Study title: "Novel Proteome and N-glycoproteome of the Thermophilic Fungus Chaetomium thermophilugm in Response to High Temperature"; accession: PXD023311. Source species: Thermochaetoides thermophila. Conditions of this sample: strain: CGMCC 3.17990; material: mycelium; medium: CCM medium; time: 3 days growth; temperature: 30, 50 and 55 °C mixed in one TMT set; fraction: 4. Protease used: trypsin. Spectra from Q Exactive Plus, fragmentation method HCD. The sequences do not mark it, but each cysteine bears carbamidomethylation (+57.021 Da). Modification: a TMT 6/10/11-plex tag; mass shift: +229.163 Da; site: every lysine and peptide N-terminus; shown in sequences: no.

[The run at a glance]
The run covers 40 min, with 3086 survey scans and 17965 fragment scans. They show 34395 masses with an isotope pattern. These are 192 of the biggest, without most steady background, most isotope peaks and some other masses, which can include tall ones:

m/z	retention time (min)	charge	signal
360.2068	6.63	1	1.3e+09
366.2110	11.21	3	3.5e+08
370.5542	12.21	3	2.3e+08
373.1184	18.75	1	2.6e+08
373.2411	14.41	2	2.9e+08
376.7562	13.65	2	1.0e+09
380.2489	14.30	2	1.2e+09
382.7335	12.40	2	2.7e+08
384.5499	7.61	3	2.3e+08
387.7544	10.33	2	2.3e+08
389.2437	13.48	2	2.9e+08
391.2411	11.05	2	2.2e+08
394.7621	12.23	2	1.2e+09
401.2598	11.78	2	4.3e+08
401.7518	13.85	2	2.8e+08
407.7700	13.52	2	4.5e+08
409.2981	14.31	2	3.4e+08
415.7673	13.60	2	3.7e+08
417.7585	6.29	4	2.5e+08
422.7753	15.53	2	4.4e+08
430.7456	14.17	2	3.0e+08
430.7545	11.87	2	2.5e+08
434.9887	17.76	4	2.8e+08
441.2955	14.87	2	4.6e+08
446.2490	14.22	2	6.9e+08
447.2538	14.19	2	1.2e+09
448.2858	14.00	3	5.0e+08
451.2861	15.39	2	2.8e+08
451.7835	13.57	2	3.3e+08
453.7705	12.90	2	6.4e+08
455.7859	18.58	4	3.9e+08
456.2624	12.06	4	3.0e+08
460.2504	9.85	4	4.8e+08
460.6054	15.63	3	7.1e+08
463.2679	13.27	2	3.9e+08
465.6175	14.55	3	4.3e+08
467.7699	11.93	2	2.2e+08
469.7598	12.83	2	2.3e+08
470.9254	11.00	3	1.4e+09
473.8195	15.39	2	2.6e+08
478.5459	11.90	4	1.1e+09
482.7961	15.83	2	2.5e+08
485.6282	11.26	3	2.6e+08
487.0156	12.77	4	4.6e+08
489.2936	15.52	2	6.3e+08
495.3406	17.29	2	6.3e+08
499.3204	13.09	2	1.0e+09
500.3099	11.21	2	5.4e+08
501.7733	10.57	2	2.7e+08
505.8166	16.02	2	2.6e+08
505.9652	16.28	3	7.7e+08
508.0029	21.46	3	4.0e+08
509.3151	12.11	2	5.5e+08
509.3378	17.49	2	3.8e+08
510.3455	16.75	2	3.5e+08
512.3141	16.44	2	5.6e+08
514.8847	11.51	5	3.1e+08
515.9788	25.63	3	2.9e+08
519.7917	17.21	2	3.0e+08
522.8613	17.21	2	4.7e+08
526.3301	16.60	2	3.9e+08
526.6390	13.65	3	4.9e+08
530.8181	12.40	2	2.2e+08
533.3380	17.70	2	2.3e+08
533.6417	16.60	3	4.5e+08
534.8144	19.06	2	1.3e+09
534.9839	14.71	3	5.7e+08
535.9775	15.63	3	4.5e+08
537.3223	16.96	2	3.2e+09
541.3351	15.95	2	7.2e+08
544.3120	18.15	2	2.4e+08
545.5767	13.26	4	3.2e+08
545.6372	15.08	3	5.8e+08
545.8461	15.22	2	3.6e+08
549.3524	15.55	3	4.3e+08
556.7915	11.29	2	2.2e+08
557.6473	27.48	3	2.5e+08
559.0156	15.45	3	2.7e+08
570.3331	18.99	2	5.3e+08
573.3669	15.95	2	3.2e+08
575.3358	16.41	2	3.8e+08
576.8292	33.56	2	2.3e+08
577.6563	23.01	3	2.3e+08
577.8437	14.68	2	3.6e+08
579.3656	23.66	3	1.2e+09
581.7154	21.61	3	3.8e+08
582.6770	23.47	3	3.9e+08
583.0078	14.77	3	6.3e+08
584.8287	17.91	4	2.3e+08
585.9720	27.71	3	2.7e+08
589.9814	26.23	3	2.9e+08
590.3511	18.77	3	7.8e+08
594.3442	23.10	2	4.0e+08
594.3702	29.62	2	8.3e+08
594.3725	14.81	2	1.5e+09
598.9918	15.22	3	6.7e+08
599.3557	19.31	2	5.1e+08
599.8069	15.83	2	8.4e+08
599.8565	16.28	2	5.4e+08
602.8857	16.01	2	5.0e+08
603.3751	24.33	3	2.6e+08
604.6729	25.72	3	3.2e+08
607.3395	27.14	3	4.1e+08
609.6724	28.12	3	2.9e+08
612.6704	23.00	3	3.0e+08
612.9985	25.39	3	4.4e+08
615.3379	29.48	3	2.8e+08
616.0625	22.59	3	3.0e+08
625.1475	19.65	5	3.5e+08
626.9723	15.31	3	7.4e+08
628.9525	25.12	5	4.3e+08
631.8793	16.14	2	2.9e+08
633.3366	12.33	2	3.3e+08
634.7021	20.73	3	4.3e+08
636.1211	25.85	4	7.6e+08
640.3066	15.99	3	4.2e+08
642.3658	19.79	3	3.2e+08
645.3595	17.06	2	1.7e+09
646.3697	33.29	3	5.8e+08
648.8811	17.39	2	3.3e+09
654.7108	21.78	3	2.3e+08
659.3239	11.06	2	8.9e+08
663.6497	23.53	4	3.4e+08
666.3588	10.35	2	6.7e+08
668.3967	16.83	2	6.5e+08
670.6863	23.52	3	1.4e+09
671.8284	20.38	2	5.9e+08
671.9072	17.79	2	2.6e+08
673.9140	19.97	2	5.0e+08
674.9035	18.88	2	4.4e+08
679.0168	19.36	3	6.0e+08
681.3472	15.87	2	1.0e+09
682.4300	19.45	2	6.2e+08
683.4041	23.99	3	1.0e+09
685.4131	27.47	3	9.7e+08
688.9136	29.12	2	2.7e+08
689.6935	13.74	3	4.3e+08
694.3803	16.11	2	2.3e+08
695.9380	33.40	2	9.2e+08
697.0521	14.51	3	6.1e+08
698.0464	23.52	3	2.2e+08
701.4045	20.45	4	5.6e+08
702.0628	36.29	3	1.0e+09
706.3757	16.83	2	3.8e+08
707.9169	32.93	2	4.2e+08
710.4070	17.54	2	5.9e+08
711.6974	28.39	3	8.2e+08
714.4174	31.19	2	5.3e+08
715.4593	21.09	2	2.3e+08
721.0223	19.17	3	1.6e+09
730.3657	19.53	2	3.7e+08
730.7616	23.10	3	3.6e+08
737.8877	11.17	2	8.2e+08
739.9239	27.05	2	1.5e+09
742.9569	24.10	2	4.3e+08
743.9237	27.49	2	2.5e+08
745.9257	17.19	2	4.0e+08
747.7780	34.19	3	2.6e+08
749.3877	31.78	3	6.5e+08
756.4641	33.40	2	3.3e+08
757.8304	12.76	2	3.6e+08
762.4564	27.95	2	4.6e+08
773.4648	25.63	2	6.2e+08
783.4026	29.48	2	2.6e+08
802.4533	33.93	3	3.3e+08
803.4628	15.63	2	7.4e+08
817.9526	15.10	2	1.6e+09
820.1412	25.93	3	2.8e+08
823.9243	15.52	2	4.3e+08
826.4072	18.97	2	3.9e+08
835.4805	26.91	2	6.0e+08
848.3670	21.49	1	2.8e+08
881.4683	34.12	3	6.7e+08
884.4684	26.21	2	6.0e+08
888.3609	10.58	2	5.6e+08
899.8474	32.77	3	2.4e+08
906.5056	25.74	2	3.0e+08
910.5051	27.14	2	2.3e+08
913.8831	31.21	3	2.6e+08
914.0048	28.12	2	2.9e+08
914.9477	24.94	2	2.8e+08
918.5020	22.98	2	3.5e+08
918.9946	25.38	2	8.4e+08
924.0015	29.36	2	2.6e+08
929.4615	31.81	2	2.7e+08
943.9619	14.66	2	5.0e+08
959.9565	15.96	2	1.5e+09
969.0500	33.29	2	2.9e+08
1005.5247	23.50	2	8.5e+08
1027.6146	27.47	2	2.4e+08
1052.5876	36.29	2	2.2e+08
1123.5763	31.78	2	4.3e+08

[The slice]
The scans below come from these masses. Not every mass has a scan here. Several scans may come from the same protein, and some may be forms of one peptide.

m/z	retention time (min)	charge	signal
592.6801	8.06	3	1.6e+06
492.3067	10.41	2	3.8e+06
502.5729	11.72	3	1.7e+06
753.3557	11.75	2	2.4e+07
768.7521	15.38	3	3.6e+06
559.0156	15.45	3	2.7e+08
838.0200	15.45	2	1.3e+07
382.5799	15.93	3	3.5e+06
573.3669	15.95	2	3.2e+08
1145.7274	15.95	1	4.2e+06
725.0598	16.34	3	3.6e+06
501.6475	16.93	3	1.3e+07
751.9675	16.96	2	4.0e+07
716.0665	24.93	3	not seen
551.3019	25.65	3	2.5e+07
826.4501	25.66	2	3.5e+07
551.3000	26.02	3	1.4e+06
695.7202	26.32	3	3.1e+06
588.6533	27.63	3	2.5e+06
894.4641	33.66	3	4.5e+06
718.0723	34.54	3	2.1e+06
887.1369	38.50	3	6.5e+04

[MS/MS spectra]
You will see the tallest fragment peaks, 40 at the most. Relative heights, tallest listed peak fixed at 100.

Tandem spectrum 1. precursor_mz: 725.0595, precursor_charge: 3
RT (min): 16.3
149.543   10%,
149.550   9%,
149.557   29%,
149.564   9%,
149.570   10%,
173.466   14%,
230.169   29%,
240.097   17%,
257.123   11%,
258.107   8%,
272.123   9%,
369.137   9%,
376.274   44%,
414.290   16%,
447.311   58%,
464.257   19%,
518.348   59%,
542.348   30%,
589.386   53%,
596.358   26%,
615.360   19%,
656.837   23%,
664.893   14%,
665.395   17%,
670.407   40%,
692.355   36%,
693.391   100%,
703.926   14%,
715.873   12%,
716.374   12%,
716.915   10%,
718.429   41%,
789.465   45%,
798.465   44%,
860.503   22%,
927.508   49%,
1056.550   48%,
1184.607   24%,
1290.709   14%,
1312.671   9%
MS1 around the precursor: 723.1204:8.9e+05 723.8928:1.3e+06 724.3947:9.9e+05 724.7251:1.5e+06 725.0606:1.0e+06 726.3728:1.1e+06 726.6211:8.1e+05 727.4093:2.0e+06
Peak assignments: 376.27 = y1 +K; 447.31 = y2 +A; 518.35 = y3 +A; 589.39 = y4 +A; 718.43 = y5 +E; 789.47 = y6 +A; 860.50 = y7 +A; 414.29 = b2 +LA; 542.35 = b3 +Q; 670.41 = b4 +Q; 798.47 = b5 +Q; 927.51 = b6 +E; 1056.55 = b7 +E; 1184.61 = b8 +Q; 1312.67 = b9 +Q; 240.10 = internal QE-H2O; 257.12 = internal QQ; 258.11 = internal QE; 272.12 = internal AAE; 230.17 = intact tag
What it could be:
#1 LAQQQEEQQAAEAAAK as its M+1 isotope (99%)
Source protein: 1-phosphatidylinositol-4-phosphate 5-kinase (CTHT_0016710, G0S2C1, Chaetomium thermophilum)

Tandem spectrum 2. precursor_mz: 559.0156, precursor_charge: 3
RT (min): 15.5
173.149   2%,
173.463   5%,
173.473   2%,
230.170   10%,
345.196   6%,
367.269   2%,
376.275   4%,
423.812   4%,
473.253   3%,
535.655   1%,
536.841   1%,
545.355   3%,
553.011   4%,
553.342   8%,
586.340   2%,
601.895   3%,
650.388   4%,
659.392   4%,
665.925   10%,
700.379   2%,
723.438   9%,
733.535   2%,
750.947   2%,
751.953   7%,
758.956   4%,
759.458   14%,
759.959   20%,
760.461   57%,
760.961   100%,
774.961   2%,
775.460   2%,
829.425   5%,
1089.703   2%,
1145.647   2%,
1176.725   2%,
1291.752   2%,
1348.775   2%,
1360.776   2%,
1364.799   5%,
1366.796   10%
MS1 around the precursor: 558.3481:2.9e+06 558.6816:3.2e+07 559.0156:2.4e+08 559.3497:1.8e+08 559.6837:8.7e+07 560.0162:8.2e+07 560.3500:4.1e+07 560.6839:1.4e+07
Peak assignments: 376.28 = y1 +K; 733.54 = y2 +K; 367.27 = y2^2; 423.81 = y3^2 +L; 1089.70 = y5 +NE; 545.36 = y5^2; 601.90 = y6^2 +I; 665.93 = y7^2 +Q; 345.20 = b1 +D; 473.25 = b2 +Q; 586.34 = b3 +I; 700.38 = b4 +N; 829.43 = b5 +E; 650.39 = b7^2 +LK; 536.84 = y5-NH3^2; 553.01 = precursor-H2O^3; 553.34 = precursor-NH3^3; 230.17 = intact tag
What it could be:
#1 DQINELKK (99%)
Source protein: 2-nitropropane dioxygenase-like protein (CTHT_0038630, G0S8M6, Chaetomium thermophilum)

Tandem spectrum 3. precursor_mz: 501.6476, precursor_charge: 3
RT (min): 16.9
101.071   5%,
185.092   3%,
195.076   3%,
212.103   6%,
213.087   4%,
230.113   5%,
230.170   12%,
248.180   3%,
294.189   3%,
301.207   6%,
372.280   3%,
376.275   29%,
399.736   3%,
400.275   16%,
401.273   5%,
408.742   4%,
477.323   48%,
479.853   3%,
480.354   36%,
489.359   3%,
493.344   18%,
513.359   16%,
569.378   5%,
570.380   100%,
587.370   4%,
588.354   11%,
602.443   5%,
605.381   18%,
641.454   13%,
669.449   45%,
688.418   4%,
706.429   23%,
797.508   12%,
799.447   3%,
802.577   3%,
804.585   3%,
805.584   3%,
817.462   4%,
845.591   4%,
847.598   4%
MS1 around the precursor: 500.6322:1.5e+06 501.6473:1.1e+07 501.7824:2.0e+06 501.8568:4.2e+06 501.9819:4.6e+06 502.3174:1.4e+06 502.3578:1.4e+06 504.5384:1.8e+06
Peak assignments: 376.28 = y1 +K; 477.32 = y2 +T; 605.38 = y3 +Q; 706.43 = y4 +T; 301.21 = b1 +A; 400.28 = b2 +V; 513.36 = b3 +L; 570.38 = b4 +G; 669.45 = b5 +V; 797.51 = b6 +Q; 587.37 = y3-H2O; 588.35 = y3-NH3; 294.19 = y3-H2O^2; 688.42 = y4-H2O; 817.46 = y5-NH3; 408.74 = y5-H2O^2; 372.28 = a2; 641.45 = a5; 212.10 = internal QT-H2O; 230.11 = internal QT; 101.07 = immonium Q; 230.17 = intact tag
What it could be:
#1 AVLGVQTQTK (99%)
Source protein: Squalene monooxygenase (CTHT_0032780, G0S5A1, Chaetomium thermophilum)

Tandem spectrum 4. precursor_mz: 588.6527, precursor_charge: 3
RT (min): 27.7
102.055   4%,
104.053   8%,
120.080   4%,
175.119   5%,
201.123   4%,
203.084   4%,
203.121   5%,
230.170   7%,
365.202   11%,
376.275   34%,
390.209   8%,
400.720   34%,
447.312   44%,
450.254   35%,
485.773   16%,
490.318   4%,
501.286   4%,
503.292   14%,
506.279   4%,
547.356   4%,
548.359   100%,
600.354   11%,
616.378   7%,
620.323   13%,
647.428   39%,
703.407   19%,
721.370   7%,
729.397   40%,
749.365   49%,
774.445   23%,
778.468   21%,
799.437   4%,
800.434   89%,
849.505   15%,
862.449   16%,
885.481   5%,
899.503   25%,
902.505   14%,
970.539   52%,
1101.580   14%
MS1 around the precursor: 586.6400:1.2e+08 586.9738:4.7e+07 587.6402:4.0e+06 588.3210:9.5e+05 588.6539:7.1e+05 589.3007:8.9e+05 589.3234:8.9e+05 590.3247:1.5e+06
Peak assignments: 175.12 = y1 +R; 390.21 = y3 +SQ; 503.29 = y4 +L; 616.38 = y5 +I; 703.41 = y6 +S; 774.45 = y7 +A; 902.51 = y8 +Q; 506.28 = b2 +EF; 620.32 = b3 +N; 749.37 = b4 +E; 862.45 = b5 +L; 885.48 = y8-NH3; 721.37 = a4; 102.06 = immonium E; 120.08 = immonium F; 230.17 = intact tag
What it could be:
#1 EFNELQASILSQR (99%)
Source protein: Zn(2)-C6 fungal-type domain-containing protein (CTHT_0058750, G0SCX9, Chaetomium thermophilum)

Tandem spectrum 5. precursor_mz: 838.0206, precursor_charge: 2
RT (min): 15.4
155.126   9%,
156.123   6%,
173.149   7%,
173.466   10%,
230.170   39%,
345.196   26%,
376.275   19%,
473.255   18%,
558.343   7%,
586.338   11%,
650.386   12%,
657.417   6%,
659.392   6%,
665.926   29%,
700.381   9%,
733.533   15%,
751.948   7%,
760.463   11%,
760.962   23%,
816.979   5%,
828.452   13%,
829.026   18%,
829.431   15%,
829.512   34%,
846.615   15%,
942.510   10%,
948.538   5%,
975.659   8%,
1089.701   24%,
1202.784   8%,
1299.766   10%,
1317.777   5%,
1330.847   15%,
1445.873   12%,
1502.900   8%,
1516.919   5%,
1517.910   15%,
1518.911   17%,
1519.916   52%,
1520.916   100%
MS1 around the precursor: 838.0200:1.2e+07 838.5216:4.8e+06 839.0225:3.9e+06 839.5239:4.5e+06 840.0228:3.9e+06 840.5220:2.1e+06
The same neutral mass as scan 2, in a different charge state and at about the same time. Shared peaks include that scan's b3, b4, b5, b7^2, y1, y2, y5 and y7^2.
Peak assignments: 376.28 = y1 +K; 733.53 = y2 +K; 846.62 = y3 +L; 975.66 = y4 +E; 1089.70 = y5 +N; 1202.78 = y6 +I; 1330.85 = y7 +Q; 665.93 = y7^2; 345.20 = b1 +D; 473.26 = b2 +Q; 586.34 = b3 +I; 700.38 = b4 +N; 829.43 = b5 +E; 942.51 = b6 +L; 1299.77 = b7 +K; 650.39 = b7^2; 657.42 = y7-NH3^2; 558.34 = a3; 829.51 = precursor-NH3^2; 230.17 = intact tag
What it could be:
#1 DQINELKK (99%)
Source protein: 2-nitropropane dioxygenase-like protein (CTHT_0038630, G0S8M6, Chaetomium thermophilum)

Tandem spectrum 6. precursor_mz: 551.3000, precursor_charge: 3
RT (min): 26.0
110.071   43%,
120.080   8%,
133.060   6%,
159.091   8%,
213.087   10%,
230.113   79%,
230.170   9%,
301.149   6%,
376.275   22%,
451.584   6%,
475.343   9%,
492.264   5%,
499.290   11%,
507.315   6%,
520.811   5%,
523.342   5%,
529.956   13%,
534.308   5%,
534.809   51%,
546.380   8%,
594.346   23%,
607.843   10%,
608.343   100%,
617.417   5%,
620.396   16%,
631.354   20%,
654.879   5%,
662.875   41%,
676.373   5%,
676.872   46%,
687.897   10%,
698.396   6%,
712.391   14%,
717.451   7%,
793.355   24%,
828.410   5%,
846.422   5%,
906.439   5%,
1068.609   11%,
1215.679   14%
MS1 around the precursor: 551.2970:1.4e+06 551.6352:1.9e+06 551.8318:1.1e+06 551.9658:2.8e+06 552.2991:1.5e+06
Peak assignments: 376.28 = y1 +K; 475.34 = y2 +V; 546.38 = y3 +A; 617.42 = y4 +A; 793.36 = b5; 906.44 = b6 +I; 120.08 = immonium F; 230.17 = intact tag
What it could be:
#1 DGEFDIEAAVK (90%)
Source protein: Ribokinase (CTHT_0030580, G0S3T6, Chaetomium thermophilum)

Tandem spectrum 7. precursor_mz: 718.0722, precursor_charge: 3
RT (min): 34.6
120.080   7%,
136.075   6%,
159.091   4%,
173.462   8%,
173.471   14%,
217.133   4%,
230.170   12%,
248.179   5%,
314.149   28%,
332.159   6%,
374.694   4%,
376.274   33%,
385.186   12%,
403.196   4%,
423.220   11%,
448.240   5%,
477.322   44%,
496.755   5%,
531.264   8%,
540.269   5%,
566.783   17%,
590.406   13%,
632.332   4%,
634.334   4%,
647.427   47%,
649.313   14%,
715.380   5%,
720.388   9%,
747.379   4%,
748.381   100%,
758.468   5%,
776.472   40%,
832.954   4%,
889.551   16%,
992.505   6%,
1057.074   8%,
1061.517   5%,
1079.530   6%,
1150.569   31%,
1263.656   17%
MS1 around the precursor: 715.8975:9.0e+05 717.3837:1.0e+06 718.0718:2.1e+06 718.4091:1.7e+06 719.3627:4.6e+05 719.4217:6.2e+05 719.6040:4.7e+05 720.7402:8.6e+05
Peak assignments: 376.27 = y1 +K; 477.32 = y2 +T; 590.41 = y3 +I; 647.43 = y4 +G; 776.47 = y5 +E; 889.55 = y6 +I; 448.24 = b1 +W[Dioxidation]; 649.31 = b3 +SN; 748.38 = b4 +V; 992.51 = b6 +PF; 1079.53 = b7 +S; 1150.57 = b8 +A; 1263.66 = b9 +L; 1061.52 = b7-H2O; 720.39 = a4; 314.15 = internal PFS-H2O; 332.16 = internal PFS; 403.20 = internal PFSA; 120.08 = immonium F; 159.09 = immonium W; 230.17 = intact tag
What it could be:
#1 W[Dioxidation]SNVPFSALIEGITK (90%)
Source protein: NADPH--cytochrome P450 reductase (cprA, G0S5R5, Chaetomium thermophilum)

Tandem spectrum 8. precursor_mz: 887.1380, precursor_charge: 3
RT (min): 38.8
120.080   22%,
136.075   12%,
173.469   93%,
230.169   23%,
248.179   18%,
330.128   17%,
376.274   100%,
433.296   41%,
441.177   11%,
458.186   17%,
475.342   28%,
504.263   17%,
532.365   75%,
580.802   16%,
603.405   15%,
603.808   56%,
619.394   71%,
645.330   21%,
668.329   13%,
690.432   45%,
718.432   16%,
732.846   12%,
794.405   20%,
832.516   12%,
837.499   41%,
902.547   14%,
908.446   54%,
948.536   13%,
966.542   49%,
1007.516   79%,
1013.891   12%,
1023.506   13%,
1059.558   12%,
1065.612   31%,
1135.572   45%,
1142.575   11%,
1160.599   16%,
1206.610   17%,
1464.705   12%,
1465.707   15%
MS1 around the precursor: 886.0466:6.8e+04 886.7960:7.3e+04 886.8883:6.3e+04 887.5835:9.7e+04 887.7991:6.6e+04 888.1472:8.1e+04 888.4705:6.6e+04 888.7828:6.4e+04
Peak assignments: 376.27 = y1 +K; 433.30 = y2 +G; 532.37 = y3 +V; 603.41 = y4 +A; 718.43 = y5 +D; 902.55 = y7 +AL; 1065.61 = y8 +Y; 1059.56 = b9; 1160.60 = b10 +T; 1142.58 = b10-H2O; 120.08 = immonium F; 136.08 = immonium Y; 230.17 = intact tag
What it could be:
#1 VVDTTAAGDTFVGMYALDAVGK (90%)
Source protein: Ribokinase (CTHT_0030580, G0S3T6, Chaetomium thermophilum)

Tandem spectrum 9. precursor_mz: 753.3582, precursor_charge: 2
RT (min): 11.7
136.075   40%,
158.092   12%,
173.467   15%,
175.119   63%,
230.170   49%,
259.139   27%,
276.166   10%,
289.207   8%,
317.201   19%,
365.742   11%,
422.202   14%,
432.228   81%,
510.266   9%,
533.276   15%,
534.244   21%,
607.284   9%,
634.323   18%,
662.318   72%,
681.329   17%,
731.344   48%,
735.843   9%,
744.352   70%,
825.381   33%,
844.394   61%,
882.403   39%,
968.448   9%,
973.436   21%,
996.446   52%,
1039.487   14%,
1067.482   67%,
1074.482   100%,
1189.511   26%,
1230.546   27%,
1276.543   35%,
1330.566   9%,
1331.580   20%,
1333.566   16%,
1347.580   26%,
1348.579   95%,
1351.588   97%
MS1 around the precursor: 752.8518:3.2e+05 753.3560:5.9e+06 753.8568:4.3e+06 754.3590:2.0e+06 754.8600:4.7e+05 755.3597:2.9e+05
Peak assignments: 175.12 = y1 +R; 276.17 = y2 +T; 510.27 = y4 +AY; 681.33 = y6 +GN; 844.39 = y7 +Y; 973.44 = y8 +E; 1074.48 = y9 +T; 1189.51 = y10 +D; 317.20 = b1 +S; 432.23 = b2 +D; 533.28 = b3 +T; 662.32 = b4 +E; 825.38 = b5 +Y; 882.40 = b6 +G; 996.45 = b7 +N; 1067.48 = b8 +A; 1230.55 = b9 +Y; 158.09 = y1-NH3; 259.14 = y2-NH3; 422.20 = y3-NH3; 607.28 = y5-NH3; 289.21 = a1; 634.32 = a4; 968.45 = a7; 1039.49 = a8; 744.35 = precursor-H2O^2; 136.08 = immonium Y; 230.17 = intact tag
What it could be:
#1 SDTEYGNAYTR (99%)
Source protein: Large ribosomal subunit protein mL44 (CTHT_0032460, G0S570, Chaetomium thermophilum)

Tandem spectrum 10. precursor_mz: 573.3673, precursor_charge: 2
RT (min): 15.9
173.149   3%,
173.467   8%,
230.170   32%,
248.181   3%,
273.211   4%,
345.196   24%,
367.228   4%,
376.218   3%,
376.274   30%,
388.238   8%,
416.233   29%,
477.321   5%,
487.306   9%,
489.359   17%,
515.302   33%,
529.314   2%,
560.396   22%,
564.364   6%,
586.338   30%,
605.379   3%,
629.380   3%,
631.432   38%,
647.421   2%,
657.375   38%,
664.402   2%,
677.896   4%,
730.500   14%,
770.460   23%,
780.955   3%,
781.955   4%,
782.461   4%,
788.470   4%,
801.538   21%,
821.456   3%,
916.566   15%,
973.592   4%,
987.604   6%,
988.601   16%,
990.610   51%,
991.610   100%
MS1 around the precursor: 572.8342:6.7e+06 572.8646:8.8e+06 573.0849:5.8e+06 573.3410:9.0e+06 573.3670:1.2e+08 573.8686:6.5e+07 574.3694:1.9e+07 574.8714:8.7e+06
Peak assignments: 376.27 = y1 +K; 489.36 = y2 +I; 560.40 = y3 +A; 631.43 = y4 +A; 730.50 = y5 +V; 801.54 = y6 +A; 345.20 = b1 +D; 416.23 = b2 +A; 515.30 = b3 +V; 586.34 = b4 +A; 657.38 = b5 +A; 770.46 = b6 +I; 388.24 = a2; 487.31 = a3; 629.38 = a5; 564.36 = precursor-H2O^2; 230.17 = intact tag
What it could be:
#1 DAVAAIK (99%)
Source protein: 2-nitropropane dioxygenase-like protein (CTHT_0038630, G0S8M6, Chaetomium thermophilum)

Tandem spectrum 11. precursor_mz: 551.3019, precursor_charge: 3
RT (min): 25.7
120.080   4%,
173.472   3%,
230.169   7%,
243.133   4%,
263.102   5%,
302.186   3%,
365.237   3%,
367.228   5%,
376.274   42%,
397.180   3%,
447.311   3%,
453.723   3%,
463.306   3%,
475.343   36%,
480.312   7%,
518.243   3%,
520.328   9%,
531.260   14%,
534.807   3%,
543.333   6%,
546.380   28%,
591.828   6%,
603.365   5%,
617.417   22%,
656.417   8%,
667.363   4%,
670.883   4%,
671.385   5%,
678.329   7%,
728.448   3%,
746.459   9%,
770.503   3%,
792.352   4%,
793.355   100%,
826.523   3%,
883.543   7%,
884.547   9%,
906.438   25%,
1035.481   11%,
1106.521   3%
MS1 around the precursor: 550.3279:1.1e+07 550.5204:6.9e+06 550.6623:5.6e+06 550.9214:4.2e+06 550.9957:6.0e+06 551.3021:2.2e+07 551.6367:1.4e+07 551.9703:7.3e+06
Same precursor as scan 6 and at about the same time. The peaks in common include that scan's b5, b6, y1, y2, y3 and y4.
Peak assignments: 376.27 = y1 +K; 475.34 = y2 +V; 546.38 = y3 +A; 617.42 = y4 +A; 746.46 = y5 +E; 531.26 = b3 +DGE; 678.33 = b4 +F; 793.36 = b5 +D; 906.44 = b6 +I; 1035.48 = b7 +E; 1106.52 = b8 +A; 728.45 = y5-H2O; 243.13 = internal IE; 263.10 = internal FD; 120.08 = immonium F; 230.17 = intact tag
What it could be:
#1 DGEFDIEAAVK (99%)
Source protein: Ribokinase (CTHT_0030580, G0S3T6, Chaetomium thermophilum)

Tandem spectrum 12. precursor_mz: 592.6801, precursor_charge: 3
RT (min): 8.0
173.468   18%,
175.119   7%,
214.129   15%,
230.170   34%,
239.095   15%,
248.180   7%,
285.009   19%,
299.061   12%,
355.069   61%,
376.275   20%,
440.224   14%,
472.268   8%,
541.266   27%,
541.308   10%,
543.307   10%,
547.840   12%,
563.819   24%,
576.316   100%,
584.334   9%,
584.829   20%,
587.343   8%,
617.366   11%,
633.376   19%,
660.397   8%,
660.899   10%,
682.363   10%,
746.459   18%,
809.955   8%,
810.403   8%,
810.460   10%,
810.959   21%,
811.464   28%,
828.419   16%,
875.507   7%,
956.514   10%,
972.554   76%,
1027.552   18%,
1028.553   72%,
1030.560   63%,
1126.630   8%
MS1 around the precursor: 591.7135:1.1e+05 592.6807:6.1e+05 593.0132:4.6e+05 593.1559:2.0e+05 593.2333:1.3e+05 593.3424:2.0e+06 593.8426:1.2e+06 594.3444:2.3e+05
Peak assignments: 175.12 = y1 +R; 682.36 = y6; 617.37 = y9^2 +PPK; 472.27 = b2 +NQ; 543.31 = b3 +A; 547.84 = b6^2 +PPK; 660.40 = b8^2 +PQ; 440.22 = y4-NH3; 230.17 = intact tag; 660.90 = b8^2 isotope
What it could be:
#1 NQAPPKPQPGQR (90%)
Source protein: polynucleotide adenylyltransferase (CTHT_0046690, G0S9Q1, Chaetomium thermophilum)

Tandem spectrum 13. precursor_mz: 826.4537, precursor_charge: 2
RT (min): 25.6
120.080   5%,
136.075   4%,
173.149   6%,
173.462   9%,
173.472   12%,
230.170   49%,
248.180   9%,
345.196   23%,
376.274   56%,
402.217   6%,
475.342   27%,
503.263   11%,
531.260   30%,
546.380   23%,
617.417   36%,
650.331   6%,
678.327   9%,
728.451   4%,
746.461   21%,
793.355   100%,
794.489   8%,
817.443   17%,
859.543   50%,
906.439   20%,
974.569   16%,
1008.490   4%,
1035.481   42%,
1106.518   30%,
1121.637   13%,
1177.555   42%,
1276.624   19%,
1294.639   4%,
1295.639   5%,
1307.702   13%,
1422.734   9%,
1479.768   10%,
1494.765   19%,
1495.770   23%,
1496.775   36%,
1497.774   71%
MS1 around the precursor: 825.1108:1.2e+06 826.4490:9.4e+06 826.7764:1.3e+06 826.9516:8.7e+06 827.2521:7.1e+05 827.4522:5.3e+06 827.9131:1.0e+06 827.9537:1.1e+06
The same neutral mass as scan 11, at another charge and at about the same time. Recurring here: that scan's b6, b7, b8, y1, y2, y3, y4 and y5.
Peak assignments: 376.27 = y1 +K; 475.34 = y2 +V; 546.38 = y3 +A; 617.42 = y4 +A; 746.46 = y5 +E; 859.54 = y6 +I; 974.57 = y7 +D; 1121.64 = y8 +F; 1307.70 = y10 +GE; 345.20 = b1 +D; 402.22 = b2 +G; 531.26 = b3 +E; 678.33 = b4 +F; 793.36 = b5 +D; 906.44 = b6 +I; 1035.48 = b7 +E; 1106.52 = b8 +A; 1177.56 = b9 +A; 1276.62 = b10 +V; 728.45 = y5-H2O; 503.26 = a3; 650.33 = a4; 817.44 = precursor-H2O^2; 120.08 = immonium F; 230.17 = intact tag
What it could be:
#1 DGEFDIEAAVK (90%)
Source protein: Ribokinase (CTHT_0030580, G0S3T6, Chaetomium thermophilum)

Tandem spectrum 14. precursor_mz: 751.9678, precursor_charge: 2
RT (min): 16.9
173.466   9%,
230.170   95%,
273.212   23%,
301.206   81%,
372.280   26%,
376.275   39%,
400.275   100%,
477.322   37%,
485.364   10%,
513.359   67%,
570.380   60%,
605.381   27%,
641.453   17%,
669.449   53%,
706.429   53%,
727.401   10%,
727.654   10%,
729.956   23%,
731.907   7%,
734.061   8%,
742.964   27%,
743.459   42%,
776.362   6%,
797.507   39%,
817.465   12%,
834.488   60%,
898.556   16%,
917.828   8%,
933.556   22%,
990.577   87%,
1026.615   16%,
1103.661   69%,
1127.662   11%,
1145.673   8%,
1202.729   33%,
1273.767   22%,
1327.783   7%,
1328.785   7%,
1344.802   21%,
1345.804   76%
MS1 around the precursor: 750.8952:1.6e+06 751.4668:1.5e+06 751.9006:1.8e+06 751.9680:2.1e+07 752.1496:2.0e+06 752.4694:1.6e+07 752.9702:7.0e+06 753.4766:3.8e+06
Same neutral mass as scan 3, at another charge and at about the same time. The peaks in common include scan 3's b3, b4, b5, b6, y1, y2, y3 and y4.
Peak assignments: 376.28 = y1 +K; 477.32 = y2 +T; 605.38 = y3 +Q; 706.43 = y4 +T; 834.49 = y5 +Q; 933.56 = y6 +V; 990.58 = y7 +G; 1103.66 = y8 +L; 1202.73 = y9 +V; 301.21 = b1 +A; 400.28 = b2 +V; 513.36 = b3 +L; 570.38 = b4 +G; 669.45 = b5 +V; 797.51 = b6 +Q; 898.56 = b7 +T; 1026.62 = b8 +Q; 1127.66 = b9 +T; 817.47 = y5-NH3; 273.21 = a1; 372.28 = a2; 485.36 = a3; 641.45 = a5; 742.96 = precursor-H2O^2; 743.46 = precursor-NH3^2; 230.17 = intact tag
What it could be:
#1 AVLGVQTQTK (99%)
Source protein: Squalene monooxygenase (CTHT_0032780, G0S5A1, Chaetomium thermophilum)

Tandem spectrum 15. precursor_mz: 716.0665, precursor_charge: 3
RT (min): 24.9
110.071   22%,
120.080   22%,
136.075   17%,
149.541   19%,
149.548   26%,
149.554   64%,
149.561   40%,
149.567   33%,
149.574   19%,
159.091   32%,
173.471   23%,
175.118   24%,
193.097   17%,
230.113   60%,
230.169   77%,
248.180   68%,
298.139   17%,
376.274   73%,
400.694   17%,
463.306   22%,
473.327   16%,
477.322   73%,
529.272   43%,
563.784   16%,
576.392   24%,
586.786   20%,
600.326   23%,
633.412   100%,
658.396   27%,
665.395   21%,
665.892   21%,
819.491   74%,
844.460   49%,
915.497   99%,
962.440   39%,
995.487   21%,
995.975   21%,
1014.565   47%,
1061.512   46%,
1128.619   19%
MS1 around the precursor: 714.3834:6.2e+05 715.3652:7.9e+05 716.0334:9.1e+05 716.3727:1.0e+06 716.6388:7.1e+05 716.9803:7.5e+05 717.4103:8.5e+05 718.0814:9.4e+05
Peak assignments: 376.27 = y1 +K; 477.32 = y2 +T; 576.39 = y3 +V; 633.41 = y4 +G; 819.49 = y5 +W; 658.40 = b4; 844.46 = b6 +GE; 915.50 = b7 +A; 1014.57 = b8 +V; 159.09 = immonium W; 230.17 = intact tag
What it could be:
#1 TVIDGEAVNAQWGVTK (99%)
Source protein: Zn(2)-C6 fungal-type domain-containing protein (CTHT_0065600, G0SGA2, Chaetomium thermophilum)

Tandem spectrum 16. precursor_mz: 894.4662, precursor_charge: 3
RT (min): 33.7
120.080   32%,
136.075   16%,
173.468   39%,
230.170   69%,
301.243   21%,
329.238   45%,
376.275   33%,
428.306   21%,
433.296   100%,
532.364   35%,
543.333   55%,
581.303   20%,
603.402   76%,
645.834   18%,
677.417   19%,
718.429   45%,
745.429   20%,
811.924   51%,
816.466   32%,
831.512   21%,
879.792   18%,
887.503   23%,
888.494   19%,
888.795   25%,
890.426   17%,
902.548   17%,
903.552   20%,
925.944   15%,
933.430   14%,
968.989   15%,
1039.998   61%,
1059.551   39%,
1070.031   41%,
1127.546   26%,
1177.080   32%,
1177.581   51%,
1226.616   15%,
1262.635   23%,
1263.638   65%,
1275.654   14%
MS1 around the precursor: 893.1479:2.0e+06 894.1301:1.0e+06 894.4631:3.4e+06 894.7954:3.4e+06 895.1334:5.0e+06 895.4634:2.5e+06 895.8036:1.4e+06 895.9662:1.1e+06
Peak assignments: nothing assigned
What it could be: no peptide assigned

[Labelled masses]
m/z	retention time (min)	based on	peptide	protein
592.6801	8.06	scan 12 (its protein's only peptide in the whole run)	NQAPPKPQPGQR	polynucleotide adenylyltransferase (G0S9Q1) (rests on one peptide)
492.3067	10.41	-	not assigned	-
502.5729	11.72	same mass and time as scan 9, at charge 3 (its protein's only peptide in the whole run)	SDTEYGNAYTR	Large ribosomal subunit protein mL44 (G0S570) (rests on one peptide)
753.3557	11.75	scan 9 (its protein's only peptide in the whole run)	SDTEYGNAYTR	Large ribosomal subunit protein mL44 (G0S570) (rests on one peptide)
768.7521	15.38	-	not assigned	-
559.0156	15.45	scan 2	DQINELKK	2-nitropropane dioxygenase-like protein (G0S8M6)
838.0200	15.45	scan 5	DQINELKK	2-nitropropane dioxygenase-like protein (G0S8M6)
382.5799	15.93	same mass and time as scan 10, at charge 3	DAVAAIK	2-nitropropane dioxygenase-like protein (G0S8M6)
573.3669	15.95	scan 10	DAVAAIK	2-nitropropane dioxygenase-like protein (G0S8M6)
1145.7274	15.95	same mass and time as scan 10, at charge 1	DAVAAIK	2-nitropropane dioxygenase-like protein (G0S8M6)
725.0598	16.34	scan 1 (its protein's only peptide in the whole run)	LAQQQEEQQAAEAAAK as its M+1 isotope	1-phosphatidylinositol-4-phosphate 5-kinase (G0S2C1) (rests on one peptide)
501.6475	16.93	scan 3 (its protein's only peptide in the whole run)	AVLGVQTQTK	Squalene monooxygenase (G0S5A1) (rests on one peptide)
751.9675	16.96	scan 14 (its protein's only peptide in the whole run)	AVLGVQTQTK	Squalene monooxygenase (G0S5A1) (rests on one peptide)
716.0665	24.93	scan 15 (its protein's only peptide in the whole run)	TVIDGEAVNAQWGVTK	Zn(2)-C6 fungal-type domain-containing protein (G0SGA2) (rests on one peptide)
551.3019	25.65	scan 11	DGEFDIEAAVK	Ribokinase (G0S3T6)
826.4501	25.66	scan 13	DGEFDIEAAVK	Ribokinase (G0S3T6)
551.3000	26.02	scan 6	DGEFDIEAAVK	Ribokinase (G0S3T6)
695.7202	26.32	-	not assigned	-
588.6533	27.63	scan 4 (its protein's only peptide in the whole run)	EFNELQASILSQR	Zn(2)-C6 fungal-type domain-containing protein (G0SCX9) (rests on one peptide)
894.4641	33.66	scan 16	not assigned	-
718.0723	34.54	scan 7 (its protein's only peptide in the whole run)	W[Dioxidation]SNVPFSALIEGITK	cprA (rests on one peptide)
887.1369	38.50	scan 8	VVDTTAAGDTFVGMYALDAVGK	Ribokinase (G0S3T6)

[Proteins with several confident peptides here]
- Scans 2, 5 and 10: 2 peptides of 2-nitropropane dioxygenase-like protein (CTHT_0038630, G0S8M6, Chaetomium thermophilum). These scans cover residues 59-66 and 362-368 of its 382 residues.
- Scans 6, 8, 11 and 13: 2 peptides of Ribokinase (CTHT_0030580, G0S3T6, Chaetomium thermophilum). These scans cover residues 271-292 and 294-304 of its 330 residues.